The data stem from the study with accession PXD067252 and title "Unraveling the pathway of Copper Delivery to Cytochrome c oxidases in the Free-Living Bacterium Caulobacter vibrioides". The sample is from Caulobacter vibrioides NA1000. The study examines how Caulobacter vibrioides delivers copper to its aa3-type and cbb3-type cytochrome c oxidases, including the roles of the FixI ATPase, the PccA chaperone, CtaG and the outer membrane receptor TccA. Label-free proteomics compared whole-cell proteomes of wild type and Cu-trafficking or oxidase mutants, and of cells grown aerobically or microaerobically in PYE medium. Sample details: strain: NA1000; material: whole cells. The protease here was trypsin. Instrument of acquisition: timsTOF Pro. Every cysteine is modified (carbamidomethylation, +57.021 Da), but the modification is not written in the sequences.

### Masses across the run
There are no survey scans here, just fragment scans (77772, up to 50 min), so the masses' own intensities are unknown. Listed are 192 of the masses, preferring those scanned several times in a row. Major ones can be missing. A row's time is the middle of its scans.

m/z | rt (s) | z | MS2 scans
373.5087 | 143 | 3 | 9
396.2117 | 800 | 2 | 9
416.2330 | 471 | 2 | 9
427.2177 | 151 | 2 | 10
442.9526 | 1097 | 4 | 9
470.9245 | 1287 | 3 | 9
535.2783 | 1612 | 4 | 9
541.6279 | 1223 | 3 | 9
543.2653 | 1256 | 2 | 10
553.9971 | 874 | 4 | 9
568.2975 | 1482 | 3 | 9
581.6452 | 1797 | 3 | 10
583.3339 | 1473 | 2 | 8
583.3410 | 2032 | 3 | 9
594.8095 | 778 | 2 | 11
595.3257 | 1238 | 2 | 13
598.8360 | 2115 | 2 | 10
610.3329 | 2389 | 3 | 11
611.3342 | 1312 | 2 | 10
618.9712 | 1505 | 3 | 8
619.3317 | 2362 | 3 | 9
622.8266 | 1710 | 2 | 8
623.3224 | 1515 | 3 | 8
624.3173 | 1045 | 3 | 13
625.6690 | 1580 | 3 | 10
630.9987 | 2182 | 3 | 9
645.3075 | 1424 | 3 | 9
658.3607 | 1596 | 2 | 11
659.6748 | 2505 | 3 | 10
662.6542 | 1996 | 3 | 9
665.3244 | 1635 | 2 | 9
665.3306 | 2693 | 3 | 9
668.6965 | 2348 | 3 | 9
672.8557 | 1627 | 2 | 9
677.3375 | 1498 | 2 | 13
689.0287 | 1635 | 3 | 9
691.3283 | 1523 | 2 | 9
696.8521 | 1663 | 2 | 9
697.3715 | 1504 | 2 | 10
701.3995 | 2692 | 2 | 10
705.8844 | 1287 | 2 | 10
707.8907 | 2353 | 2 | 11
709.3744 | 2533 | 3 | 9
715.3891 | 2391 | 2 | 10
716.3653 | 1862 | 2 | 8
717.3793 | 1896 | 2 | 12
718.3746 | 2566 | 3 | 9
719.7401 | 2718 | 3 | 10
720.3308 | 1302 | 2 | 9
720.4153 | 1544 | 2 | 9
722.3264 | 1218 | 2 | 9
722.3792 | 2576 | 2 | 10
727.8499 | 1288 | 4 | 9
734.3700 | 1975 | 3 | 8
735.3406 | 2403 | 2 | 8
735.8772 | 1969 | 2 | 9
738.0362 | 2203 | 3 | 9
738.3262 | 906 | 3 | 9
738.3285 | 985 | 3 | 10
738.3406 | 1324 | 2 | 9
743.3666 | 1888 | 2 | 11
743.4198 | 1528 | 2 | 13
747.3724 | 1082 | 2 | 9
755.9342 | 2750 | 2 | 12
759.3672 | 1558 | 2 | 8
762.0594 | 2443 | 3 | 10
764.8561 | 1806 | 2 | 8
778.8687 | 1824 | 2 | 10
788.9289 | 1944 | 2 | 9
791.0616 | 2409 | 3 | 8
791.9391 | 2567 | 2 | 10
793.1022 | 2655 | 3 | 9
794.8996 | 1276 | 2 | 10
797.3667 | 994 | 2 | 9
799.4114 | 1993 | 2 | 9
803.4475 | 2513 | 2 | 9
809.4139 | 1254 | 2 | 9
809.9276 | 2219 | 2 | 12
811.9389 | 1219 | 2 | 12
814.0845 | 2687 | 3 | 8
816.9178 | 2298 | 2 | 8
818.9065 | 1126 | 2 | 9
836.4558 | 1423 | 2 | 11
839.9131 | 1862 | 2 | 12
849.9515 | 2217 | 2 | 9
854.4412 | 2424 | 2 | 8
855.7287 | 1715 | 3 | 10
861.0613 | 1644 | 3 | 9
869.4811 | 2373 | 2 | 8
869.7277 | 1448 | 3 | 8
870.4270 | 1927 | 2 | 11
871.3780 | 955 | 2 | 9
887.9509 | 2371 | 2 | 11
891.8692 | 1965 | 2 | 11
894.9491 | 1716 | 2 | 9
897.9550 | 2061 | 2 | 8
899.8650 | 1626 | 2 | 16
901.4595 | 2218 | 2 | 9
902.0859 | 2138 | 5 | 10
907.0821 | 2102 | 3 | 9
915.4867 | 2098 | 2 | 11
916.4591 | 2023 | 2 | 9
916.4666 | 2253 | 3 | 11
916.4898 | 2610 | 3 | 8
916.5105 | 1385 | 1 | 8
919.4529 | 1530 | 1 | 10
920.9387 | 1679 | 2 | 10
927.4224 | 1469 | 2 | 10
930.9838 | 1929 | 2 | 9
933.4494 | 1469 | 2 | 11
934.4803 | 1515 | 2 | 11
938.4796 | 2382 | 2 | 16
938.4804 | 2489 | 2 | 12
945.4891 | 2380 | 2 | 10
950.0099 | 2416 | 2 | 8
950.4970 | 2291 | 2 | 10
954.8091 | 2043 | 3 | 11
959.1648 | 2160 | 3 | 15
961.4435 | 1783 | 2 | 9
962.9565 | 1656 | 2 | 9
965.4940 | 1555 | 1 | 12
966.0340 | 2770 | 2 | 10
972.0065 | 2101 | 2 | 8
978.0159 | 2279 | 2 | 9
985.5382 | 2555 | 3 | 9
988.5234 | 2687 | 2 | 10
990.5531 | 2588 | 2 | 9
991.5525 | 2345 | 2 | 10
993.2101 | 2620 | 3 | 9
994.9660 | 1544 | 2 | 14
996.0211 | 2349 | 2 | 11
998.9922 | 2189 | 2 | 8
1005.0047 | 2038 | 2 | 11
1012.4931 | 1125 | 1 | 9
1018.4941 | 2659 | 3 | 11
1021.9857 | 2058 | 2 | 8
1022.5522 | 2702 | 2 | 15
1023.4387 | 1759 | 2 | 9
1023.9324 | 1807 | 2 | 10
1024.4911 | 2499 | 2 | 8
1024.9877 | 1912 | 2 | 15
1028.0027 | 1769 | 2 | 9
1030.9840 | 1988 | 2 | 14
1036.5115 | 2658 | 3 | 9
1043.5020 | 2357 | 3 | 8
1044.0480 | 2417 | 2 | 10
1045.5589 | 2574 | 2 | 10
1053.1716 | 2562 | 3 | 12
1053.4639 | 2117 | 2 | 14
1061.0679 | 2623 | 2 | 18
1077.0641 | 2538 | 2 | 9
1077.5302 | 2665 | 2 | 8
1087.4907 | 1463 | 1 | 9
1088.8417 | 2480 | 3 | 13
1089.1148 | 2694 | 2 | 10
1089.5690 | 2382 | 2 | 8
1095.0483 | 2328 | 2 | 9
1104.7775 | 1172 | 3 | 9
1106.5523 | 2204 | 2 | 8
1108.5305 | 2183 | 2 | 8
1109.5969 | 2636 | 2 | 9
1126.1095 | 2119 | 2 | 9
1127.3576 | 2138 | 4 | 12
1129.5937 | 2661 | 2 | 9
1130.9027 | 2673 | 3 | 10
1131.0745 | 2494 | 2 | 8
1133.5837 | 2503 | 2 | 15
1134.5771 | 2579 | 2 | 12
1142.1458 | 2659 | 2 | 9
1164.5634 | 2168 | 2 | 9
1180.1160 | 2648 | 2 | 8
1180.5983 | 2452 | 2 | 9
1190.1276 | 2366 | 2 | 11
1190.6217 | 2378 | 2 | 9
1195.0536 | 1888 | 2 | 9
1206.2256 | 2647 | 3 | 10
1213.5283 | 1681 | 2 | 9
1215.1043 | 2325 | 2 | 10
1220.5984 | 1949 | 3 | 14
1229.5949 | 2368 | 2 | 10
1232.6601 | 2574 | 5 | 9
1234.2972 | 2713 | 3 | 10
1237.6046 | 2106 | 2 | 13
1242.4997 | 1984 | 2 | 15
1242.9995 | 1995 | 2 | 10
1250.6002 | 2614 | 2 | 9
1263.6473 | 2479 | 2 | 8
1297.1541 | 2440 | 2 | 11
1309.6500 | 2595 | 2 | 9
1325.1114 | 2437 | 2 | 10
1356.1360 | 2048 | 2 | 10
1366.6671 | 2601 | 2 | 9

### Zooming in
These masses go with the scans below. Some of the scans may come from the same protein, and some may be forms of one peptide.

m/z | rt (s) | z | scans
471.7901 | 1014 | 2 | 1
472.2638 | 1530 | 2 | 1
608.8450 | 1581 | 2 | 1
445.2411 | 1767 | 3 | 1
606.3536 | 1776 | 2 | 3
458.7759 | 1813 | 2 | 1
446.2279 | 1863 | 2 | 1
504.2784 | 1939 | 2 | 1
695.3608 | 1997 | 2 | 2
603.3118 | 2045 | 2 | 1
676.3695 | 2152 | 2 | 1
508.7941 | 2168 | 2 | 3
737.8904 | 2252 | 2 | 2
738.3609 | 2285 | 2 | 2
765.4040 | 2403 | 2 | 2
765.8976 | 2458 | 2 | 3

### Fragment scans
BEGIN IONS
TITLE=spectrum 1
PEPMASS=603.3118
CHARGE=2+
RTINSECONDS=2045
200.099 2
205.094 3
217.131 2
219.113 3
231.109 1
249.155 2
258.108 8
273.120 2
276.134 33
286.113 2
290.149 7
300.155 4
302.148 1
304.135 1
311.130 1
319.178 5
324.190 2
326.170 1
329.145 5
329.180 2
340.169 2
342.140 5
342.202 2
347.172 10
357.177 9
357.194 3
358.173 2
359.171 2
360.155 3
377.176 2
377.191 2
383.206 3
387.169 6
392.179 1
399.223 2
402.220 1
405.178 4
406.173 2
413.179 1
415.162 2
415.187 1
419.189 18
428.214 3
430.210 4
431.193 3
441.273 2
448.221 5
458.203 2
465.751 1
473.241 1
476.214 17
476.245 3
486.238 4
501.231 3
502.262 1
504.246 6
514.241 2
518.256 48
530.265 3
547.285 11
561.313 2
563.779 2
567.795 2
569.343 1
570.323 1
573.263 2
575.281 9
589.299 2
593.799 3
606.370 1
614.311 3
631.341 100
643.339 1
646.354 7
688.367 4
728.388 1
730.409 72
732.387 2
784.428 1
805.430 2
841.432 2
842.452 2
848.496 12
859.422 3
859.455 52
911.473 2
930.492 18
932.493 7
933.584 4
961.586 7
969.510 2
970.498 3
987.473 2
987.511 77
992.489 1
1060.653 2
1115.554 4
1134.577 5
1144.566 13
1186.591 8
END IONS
Best match: AFGAEVIVEDR
How sure: high
Other possibilities: none in contention
Peak annotations:
b2	219.113
internal-GAE	258.108
y2-NH3	273.120
b3	276.134
y2	290.149
internal-AEV	300.155
a4	319.178
internal-EVI-H2O	324.190
internal-EVI	342.202
b4	347.172
internal-GAEV	357.177
y6-NH3++	357.194
internal-FGAE	405.178
y3	419.189
internal-EVIV	441.273
a5	448.221
b5-H2O	458.203
y8++	465.751
b5	476.214
y4-NH3	501.231
y4	518.256
a6	547.285
y10++	567.795
b6	575.281
y5-NH3	614.311
y5	631.341
b7	688.367
y6	730.409
y7	859.455
y8	930.492
y9	987.511
y10	1134.577

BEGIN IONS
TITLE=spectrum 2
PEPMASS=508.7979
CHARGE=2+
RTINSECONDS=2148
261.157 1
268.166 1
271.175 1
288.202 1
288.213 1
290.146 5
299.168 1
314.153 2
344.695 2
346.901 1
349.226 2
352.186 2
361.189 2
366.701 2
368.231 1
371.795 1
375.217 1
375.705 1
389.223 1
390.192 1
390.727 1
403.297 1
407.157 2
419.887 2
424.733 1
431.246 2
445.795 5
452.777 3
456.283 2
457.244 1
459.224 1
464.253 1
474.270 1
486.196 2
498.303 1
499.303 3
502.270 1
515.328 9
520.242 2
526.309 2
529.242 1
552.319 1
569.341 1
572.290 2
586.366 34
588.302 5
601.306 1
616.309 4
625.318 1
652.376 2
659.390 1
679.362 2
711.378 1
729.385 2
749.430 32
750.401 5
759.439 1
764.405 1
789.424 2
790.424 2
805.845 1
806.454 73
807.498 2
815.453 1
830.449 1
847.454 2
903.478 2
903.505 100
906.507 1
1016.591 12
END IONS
Best match: LPGYANLIR
How sure: high
Other possibilities: none in contention
Peak annotations:
b3	268.166
y2-NH3	271.175
y2	288.202
y6-NH3++	366.701
y6++	375.217
a5	474.270
y4-NH3	498.303
b5	502.270
y4	515.328
y5-NH3	569.341
y5	586.366
b6	616.309
b7-H2O	711.378
b7	729.385
y6	749.430
y7-NH3	789.424
y7-NH3 M+1	790.424
y7	806.454
y8	903.505
p	1016.591

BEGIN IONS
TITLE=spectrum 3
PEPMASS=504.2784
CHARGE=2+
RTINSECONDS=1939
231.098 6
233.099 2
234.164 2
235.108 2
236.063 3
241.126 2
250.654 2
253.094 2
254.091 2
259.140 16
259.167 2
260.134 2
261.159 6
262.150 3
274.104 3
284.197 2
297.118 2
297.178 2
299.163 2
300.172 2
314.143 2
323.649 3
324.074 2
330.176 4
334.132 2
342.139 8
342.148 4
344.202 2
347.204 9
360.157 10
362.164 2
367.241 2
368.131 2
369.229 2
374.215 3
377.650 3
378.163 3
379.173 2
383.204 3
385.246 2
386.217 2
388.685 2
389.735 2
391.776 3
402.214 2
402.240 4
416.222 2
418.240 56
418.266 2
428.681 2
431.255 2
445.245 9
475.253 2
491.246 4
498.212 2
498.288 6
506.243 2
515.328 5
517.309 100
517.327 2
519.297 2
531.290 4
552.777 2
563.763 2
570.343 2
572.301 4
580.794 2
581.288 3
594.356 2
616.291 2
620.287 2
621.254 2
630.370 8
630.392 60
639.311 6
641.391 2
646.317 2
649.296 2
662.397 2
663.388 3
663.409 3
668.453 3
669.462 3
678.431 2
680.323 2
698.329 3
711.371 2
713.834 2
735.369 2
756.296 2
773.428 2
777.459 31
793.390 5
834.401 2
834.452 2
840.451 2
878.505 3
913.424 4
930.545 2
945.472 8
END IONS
Best match: ETFLVAATR
How sure: high
Other possibilities: none in contention
Peak annotations:
b2	231.098
y2-NH3	259.140
internal-FL	261.159
internal-LVA	284.197
y3-NH3	330.176
y3	347.204
b3-H2O	360.157
b3	378.163
y4	418.240
b4	491.246
y5	517.309
b5-H2O	572.301
y6	630.392
y7	777.459
y8	878.505

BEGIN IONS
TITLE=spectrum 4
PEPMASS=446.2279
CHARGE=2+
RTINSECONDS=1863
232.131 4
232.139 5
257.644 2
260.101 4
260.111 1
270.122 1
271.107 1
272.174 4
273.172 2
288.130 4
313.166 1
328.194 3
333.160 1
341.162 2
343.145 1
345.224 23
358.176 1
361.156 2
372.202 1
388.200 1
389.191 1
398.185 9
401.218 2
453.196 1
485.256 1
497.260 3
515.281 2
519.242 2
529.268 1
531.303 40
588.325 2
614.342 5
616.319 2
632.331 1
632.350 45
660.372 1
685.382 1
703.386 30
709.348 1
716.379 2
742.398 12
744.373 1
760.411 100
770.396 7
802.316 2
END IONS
Best match: MGATWLGR
How sure: high
Other possibilities: none in contention
Peak annotations:
y2	232.139
y4-NH3++	257.644
b3	260.111
y3-NH3	328.194
a4	333.160
b4-H2O	343.145
y3	345.224
b4	361.156
y7-NH3++	372.202
internal-TWL	401.218
y4	531.303
y5-H2O	614.342
y5	632.350
y6-H2O	685.382
y6	703.386
y7-H2O	742.398
y7	760.411

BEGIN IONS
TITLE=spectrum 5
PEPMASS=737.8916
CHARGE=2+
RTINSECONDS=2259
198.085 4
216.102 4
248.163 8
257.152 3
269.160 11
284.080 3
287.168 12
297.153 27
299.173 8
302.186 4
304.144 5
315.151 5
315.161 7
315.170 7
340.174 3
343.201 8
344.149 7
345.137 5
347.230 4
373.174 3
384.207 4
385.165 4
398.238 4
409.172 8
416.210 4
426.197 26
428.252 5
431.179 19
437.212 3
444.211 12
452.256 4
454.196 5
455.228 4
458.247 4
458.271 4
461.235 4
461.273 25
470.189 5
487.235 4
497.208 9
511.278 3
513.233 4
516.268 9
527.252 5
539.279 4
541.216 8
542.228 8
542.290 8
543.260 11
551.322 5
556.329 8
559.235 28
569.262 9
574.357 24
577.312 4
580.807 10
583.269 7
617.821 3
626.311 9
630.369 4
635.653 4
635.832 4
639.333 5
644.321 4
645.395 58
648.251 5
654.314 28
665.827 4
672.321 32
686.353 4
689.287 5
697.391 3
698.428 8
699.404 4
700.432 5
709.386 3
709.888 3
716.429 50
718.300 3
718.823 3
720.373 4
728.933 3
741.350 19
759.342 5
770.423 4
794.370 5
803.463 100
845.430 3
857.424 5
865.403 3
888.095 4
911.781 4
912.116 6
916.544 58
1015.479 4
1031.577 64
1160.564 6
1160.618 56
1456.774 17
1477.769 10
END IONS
Best match: GASVEDISAALNVTK
How sure: high
Other possibilities: none in contention
Peak annotations:
b3-H2O	198.085
y2	248.163
b4-H2O	297.153
internal-ALN	299.173
b4	315.170
internal-ISAA	343.201
internal-VED	344.149
y3	347.230
internal-ALNV	398.238
b5-H2O	426.197
internal-LNVT	428.252
internal-SVED	431.179
b5	444.211
y4	461.273
b6	559.235
y5	574.357
y11++	580.807
y6	645.395
b7-H2O	654.314
b7	672.321
y7-H2O	698.428
y7-NH3	699.404
y14++	709.386
y14++ M+1	709.888
y7	716.429
b8-H2O	741.350
b8	759.342
y8	803.463
y9	916.544
y10	1031.577
y11	1160.618

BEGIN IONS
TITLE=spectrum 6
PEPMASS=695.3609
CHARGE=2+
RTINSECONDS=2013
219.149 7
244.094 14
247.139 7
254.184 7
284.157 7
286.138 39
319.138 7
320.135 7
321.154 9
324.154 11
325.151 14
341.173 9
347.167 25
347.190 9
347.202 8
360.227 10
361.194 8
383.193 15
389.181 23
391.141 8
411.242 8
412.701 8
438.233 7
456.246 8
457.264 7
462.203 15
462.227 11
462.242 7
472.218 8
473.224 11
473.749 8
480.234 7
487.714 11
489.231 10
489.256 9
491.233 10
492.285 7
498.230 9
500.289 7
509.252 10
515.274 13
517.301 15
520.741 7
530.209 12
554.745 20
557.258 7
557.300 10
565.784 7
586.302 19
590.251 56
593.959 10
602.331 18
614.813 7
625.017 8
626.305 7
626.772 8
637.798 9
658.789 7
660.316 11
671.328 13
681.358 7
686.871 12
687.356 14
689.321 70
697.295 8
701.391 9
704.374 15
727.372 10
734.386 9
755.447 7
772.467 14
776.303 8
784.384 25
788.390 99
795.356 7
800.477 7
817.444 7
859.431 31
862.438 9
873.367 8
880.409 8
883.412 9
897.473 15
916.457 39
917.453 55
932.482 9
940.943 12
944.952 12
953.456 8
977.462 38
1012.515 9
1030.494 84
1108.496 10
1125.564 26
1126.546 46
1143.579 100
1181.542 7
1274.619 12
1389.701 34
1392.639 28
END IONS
Best match: none found
Seems to contain ions of: DAGLKPSDINYVNAHGTSTMADGIEAK (4+), giving b3 244.094, y3 347.190, y5 517.301, b8 784.384, b9 897.473

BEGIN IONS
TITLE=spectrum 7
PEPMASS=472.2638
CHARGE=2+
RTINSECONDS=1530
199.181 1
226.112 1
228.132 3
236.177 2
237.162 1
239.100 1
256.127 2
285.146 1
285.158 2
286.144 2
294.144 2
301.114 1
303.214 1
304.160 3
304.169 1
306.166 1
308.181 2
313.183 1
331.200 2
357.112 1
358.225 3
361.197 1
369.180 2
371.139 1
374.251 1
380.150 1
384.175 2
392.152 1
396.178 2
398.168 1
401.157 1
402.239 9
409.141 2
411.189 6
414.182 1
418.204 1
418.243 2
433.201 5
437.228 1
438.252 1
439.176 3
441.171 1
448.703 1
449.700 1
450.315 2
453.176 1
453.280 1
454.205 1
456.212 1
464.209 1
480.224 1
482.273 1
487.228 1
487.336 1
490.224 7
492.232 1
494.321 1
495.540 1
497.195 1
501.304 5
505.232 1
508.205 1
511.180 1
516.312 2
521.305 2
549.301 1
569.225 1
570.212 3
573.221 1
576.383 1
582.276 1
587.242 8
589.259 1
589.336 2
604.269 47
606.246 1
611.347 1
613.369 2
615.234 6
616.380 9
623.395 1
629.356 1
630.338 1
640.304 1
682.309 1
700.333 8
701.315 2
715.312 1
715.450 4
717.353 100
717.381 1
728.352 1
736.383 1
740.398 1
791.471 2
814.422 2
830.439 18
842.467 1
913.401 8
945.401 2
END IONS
Best match: LLLNGEER
How sure: high
Other possibilities: none in contention
Peak annotations:
a2	199.181
internal-LN	228.132
internal-LNG	285.158
internal-NGE	301.114
y2	304.160
y3	433.201
y4	490.224
y5-NH3	587.242
y5	604.269
y6-NH3	700.333
y6	717.353
y7	830.439

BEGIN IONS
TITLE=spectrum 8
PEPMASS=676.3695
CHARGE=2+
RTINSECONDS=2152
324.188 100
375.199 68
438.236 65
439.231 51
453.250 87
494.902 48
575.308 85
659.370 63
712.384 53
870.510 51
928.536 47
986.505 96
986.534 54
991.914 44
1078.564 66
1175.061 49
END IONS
Best match: QVLDALHSLEAR
How sure: fairly high
Other possibilities: none in contention
Peak annotations:
b3-NH3	324.188
y3	375.199
b4-H2O	438.236
y5	575.308
y6	712.384

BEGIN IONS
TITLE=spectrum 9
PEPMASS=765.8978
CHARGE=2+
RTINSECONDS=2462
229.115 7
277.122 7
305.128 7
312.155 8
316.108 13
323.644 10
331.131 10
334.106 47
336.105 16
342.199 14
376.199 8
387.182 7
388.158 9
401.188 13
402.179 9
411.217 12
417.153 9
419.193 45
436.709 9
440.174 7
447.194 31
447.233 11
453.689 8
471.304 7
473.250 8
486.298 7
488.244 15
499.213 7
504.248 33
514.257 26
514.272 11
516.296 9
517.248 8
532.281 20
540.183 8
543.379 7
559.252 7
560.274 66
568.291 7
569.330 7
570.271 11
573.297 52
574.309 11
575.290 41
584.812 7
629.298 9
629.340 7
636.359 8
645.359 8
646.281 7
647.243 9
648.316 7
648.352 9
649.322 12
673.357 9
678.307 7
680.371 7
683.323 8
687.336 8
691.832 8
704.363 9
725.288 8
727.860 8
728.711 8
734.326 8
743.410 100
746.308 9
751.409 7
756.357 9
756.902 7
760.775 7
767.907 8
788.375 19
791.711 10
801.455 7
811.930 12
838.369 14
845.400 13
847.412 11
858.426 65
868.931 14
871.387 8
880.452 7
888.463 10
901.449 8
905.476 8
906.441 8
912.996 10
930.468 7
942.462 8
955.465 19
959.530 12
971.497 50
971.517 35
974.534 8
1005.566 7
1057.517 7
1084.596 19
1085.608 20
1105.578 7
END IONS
Best match: MSDILLN[Deamidated]GLPTAER
How sure: high
Other possibilities: none in contention
Peak annotations:
b3	334.106
internal-DIL	342.199
a4	419.193
b4	447.194
a5	532.281
b5	560.274
y5	573.297
a6	645.359
y12-NH3++	648.352
b6	673.357
y7	743.410
p-H2O++	756.902
b7	788.375
b8	845.400
y8	858.426
y9	971.517
y10	1084.596
y10 M+1	1085.608

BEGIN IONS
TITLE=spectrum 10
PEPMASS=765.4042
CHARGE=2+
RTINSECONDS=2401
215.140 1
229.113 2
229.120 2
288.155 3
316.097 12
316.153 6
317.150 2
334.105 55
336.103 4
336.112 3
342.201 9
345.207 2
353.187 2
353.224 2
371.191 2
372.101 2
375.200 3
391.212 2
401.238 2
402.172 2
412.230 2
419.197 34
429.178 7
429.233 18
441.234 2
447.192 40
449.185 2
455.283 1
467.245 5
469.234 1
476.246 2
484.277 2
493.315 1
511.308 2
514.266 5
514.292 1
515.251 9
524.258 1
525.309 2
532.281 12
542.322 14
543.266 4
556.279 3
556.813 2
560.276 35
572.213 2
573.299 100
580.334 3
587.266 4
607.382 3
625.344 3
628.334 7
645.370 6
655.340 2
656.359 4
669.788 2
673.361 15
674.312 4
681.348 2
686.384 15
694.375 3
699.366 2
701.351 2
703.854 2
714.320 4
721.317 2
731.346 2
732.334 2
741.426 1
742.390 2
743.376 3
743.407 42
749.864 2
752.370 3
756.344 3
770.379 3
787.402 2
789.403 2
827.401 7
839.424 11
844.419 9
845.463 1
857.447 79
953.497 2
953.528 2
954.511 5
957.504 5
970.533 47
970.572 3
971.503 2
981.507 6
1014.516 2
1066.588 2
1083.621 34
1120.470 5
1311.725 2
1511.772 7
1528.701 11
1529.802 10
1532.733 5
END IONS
Compared with scan 9, the neutral mass is about 0.99 Da lighter. Shared peaks include scan 9's b3, b4, b5, b6, y5 and y7. Moved by the same mass: scan 9's b7 to 787.402, b8 to 844.419, y8 to 857.447, y9 to 970.533, y10 to 1083.621.
Best match: MSDILLNGLPTAER
How sure: high
Other possibilities: none in contention
Peak annotations:
internal-DI	229.120
b3-H2O	316.097
internal-SDI	316.153
b3	334.105
internal-DIL	342.201
y3	375.200
a4	419.197
b4-H2O	429.178
y8++	429.233
b4	447.192
internal-DILL	455.283
y4	476.246
a5	532.281
y5-NH3	556.279
b5	560.276
y5	573.299
b6-H2O	655.340
y12++	656.359
b6	673.361
y6	686.384
y7	743.407
b7-NH3	770.379
b7	787.402
b8-NH3	827.401
b8	844.419
y8	857.447
y9-NH3	953.497
b9	957.504
y9	970.533
y10-NH3	1066.588
y10	1083.621
y12	1311.725
p	1529.802

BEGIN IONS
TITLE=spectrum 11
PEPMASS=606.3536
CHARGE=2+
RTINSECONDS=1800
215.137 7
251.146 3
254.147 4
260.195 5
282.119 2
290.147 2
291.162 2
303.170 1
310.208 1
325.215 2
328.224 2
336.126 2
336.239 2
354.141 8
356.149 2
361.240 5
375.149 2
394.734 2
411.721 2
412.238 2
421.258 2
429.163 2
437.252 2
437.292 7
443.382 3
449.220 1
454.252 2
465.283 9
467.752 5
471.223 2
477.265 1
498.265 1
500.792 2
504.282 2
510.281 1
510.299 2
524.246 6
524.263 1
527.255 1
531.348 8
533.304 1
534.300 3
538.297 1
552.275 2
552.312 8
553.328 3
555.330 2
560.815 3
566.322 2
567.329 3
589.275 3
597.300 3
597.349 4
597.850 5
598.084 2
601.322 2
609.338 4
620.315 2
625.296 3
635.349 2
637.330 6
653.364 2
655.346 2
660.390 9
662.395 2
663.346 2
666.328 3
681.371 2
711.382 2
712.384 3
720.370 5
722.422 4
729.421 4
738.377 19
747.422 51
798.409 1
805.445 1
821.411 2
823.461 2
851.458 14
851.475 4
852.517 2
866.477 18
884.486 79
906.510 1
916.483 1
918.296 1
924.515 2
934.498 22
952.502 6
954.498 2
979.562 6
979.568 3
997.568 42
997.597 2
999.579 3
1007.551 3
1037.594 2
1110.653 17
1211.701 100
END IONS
Best match: TLLHSEGLTIK
How sure: high
Other possibilities: none in contention
Peak annotations:
b2	215.137
y2	260.195
b3-H2O	310.208
b3	328.224
internal-HSE	354.141
y3	361.240
b4	465.283
b9-H2O++	467.752
y5	531.348
b10++	533.304
b5-H2O	534.300
b5	552.312
p-H2O++	597.349
p-NH3++	597.850
y6	660.390
b6-H2O	663.346
b7-H2O	720.370
y7-H2O	729.421
b7	738.377
y7	747.422
a8	823.461
b8	851.458
y8-H2O	866.477
y8	884.486
a9	924.515
b9-H2O	934.498
b9	952.502
y9-H2O	979.562
y9	997.568
y10	1110.653
p	1211.701

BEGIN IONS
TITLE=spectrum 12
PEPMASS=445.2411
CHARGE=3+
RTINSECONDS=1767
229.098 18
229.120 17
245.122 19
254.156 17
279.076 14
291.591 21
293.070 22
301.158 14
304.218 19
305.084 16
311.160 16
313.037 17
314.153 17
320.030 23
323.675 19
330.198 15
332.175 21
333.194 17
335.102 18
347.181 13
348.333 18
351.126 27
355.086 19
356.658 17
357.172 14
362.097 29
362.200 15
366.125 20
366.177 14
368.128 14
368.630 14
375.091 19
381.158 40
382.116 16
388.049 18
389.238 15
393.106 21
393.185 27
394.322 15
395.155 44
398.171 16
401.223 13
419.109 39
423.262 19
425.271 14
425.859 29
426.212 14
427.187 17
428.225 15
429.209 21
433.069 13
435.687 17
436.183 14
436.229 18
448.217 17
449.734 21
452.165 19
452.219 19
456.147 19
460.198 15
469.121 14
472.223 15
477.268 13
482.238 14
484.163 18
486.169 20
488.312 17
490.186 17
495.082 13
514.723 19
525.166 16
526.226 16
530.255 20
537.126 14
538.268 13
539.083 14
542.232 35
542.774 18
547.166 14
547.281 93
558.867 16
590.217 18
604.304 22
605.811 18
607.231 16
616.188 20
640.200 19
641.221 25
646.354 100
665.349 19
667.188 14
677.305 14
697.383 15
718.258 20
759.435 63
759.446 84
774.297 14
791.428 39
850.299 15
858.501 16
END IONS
Compared with scan 1, this peptide measures about 128.09 Da heavier. Moved by the same mass: scan 1's y3 to 547.281 (y4 here), y4 to 646.354 (y5 here), y5 to 759.435 (y6 here), y6 to 858.501 (y7 here).
Best match: AFGAEVIVEDRK
How sure: fairly high
Other possibilities: none in contention
Peak annotations:
y5++	323.675
y4-NH3	530.255
y4	547.281
y5	646.354
y6	759.435
y7	858.501

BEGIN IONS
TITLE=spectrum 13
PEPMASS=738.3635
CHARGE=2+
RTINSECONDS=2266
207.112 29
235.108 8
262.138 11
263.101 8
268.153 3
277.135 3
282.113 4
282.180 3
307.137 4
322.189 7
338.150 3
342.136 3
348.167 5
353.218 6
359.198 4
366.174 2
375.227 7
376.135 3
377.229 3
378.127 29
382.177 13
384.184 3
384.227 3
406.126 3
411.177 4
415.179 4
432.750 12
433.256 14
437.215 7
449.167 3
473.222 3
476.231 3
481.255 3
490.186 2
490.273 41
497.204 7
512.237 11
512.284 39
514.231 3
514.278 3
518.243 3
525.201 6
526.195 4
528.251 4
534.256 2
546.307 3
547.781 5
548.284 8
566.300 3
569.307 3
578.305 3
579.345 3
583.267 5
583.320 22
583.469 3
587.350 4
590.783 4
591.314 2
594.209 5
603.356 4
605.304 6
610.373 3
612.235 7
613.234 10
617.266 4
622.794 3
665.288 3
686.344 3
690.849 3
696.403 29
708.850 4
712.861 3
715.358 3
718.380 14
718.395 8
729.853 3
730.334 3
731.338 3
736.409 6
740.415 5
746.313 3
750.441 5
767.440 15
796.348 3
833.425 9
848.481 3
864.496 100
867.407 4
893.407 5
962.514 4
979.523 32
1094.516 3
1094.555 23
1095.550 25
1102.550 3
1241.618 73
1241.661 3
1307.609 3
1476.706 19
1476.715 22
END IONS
Best match: SFFDDPALAHLDK
How sure: high
Other possibilities: none in contention
Peak annotations:
a2	207.112
b2	235.108
y2	262.138
internal-PAL	282.180
internal-LAH	322.189
internal-PALA	353.218
y3	375.227
internal-FDD	378.127
b3	382.177
y7++	384.227
y8++	432.750
internal-AHLD	437.215
y9-H2O++	481.255
y9++	490.273
b4	497.204
y4	512.284
internal-FFDD	525.201
y10++	547.781
y5-NH3	566.300
y5	583.320
b5-H2O	594.209
b5	612.235
y12-NH3++	686.344
y6	696.403
p-NH3++	729.853
y7	767.440
y8	864.496
b8	893.407
y9	979.523
y10	1094.555
y10 M+1	1095.550
y11	1241.618

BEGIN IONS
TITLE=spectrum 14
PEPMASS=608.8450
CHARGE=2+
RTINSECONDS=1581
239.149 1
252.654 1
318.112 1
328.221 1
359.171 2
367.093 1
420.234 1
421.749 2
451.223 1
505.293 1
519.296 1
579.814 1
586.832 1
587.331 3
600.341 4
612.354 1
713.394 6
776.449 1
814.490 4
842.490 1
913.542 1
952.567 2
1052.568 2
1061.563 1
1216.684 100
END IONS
Best match: FTVRPLQAER
How sure: fairly high
Other possibilities: none in contention
Peak annotations:
b7++	421.749
p-NH3++	600.341
y6	713.394
a7	814.490
b7	842.490
b8	913.542
y9-NH3	1052.568
p	1216.684

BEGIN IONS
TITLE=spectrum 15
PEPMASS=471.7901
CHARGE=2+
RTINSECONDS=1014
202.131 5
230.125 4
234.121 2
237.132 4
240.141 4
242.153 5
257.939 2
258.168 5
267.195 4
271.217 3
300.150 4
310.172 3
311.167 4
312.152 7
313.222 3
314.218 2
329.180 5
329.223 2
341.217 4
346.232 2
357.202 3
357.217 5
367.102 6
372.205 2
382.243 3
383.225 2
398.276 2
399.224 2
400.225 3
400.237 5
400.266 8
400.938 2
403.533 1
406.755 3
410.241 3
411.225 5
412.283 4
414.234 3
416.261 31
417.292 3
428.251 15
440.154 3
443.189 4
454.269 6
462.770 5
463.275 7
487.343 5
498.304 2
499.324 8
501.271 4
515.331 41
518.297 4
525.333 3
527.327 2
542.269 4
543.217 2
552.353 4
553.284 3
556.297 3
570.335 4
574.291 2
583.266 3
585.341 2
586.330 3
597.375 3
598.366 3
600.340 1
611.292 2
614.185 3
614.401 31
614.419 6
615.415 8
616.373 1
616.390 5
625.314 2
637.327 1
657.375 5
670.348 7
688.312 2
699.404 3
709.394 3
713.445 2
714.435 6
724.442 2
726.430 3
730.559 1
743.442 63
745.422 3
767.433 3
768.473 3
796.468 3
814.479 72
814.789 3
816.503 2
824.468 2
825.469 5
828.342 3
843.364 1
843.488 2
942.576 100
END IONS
Best match: KAEVVAAVR
How sure: high
Other possibilities: none in contention
Peak annotations:
y5++	258.168
b3-H2O	311.167
b3-NH3	312.152
b3	329.180
internal-VVAA	341.217
y8-NH3++	399.224
b4-H2O	410.241
b4-NH3	411.225
y4	416.261
b4	428.251
p-NH3++	463.275
y5-NH3	498.304
a5	499.324
y5	515.331
b5	527.327
y6-NH3	597.375
y6	614.401
y7	743.442
b8	768.473
y8-H2O	796.468
y8	814.479
p	942.576

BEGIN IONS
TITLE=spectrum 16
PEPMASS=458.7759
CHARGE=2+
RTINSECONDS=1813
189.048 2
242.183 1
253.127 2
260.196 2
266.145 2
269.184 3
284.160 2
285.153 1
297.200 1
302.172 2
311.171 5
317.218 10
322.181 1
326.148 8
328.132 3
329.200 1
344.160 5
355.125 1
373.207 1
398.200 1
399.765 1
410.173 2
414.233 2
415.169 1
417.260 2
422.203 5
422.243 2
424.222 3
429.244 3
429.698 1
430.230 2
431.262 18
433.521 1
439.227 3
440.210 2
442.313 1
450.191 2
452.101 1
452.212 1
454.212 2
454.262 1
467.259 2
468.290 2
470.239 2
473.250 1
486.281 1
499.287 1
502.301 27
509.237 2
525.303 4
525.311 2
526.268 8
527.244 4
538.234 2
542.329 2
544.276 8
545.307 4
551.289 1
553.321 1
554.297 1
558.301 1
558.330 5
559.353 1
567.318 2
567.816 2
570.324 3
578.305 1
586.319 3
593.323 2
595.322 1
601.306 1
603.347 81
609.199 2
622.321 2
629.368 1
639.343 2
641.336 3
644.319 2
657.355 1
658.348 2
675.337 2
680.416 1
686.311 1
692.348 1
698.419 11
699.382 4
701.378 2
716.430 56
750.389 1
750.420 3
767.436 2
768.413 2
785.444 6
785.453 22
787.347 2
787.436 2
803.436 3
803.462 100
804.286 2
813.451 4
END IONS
Best match: ISLTANGLK
How sure: high
Other possibilities: none in contention
Peak annotations:
y2	260.196
internal-NGL	285.153
y6++	302.172
y3	317.218
internal-SLTA	373.207
y4-NH3	414.233
y4	431.262
y5	502.301
y6-NH3	586.319
y6	603.347
b7-H2O	639.343
b7	657.355
y7-H2O	698.419
y7	716.430
y8-H2O	785.453
y8	803.462

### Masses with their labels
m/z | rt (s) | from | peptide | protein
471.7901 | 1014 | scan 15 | KAEVVAAVR | sciP
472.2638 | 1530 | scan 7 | LLLNGEER | thiS
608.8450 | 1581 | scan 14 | FTVRPLQAER | phyK
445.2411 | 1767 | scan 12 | AFGAEVIVEDRK | aroA
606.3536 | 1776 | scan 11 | TLLHSEGLTIK | MerR-family transcriptional regulator (A0A0H3C832)
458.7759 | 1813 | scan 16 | ISLTANGLK | aroA
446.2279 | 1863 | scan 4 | MGATWLGR | aroA
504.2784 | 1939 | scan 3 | ETFLVAATR | TetR-family transcriptional regulator (A0A0H3CCR9)
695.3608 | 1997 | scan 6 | unknown | -
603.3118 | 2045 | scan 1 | AFGAEVIVEDR | aroA
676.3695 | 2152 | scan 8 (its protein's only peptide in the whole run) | QVLDALHSLEAR | 2-amino-4-hydroxy-6-hydroxymethyldihydropteridine pyrophosphokinase (A0A0H3C8J4) (rests on one peptide)
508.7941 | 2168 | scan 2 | LPGYANLIR | phyK
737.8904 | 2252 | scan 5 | GASVEDISAALNVTK | TetR-family transcriptional regulator (A0A0H3CCR9)
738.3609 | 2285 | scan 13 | SFFDDPALAHLDK | TetR-family transcriptional regulator (A0A0H3CCR9)
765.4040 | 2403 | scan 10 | MSDILLNGLPTAER | TetR-family transcriptional regulator (A0A0H3CCR9)
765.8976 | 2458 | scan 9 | MSDILLN[Deamidated]GLPTAER | TetR-family transcriptional regulator (A0A0H3CCR9)

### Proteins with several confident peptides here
- Scans 1, 4, 12 and 16: 4 peptides of 3-phosphoshikimate 1-carboxyvinyltransferase (aroA, B8H6A8). These scans cover residues 135-142, 203-214 and 355-363 of its 443 residues.
- Scans 2 and 14: 2 peptides of histidine kinase (phyK, A0A0H3CDH4). These scans cover residues 98-106 and 320-329 of its 567 residues.
- Scans 3, 5, 9, 10 and 13: 4 peptides of TetR-family transcriptional regulator (CCNA_03296, A0A0H3CCR9). These scans cover residues 147-159, 195-208, 230-238 and 247-261 of its 411 residues.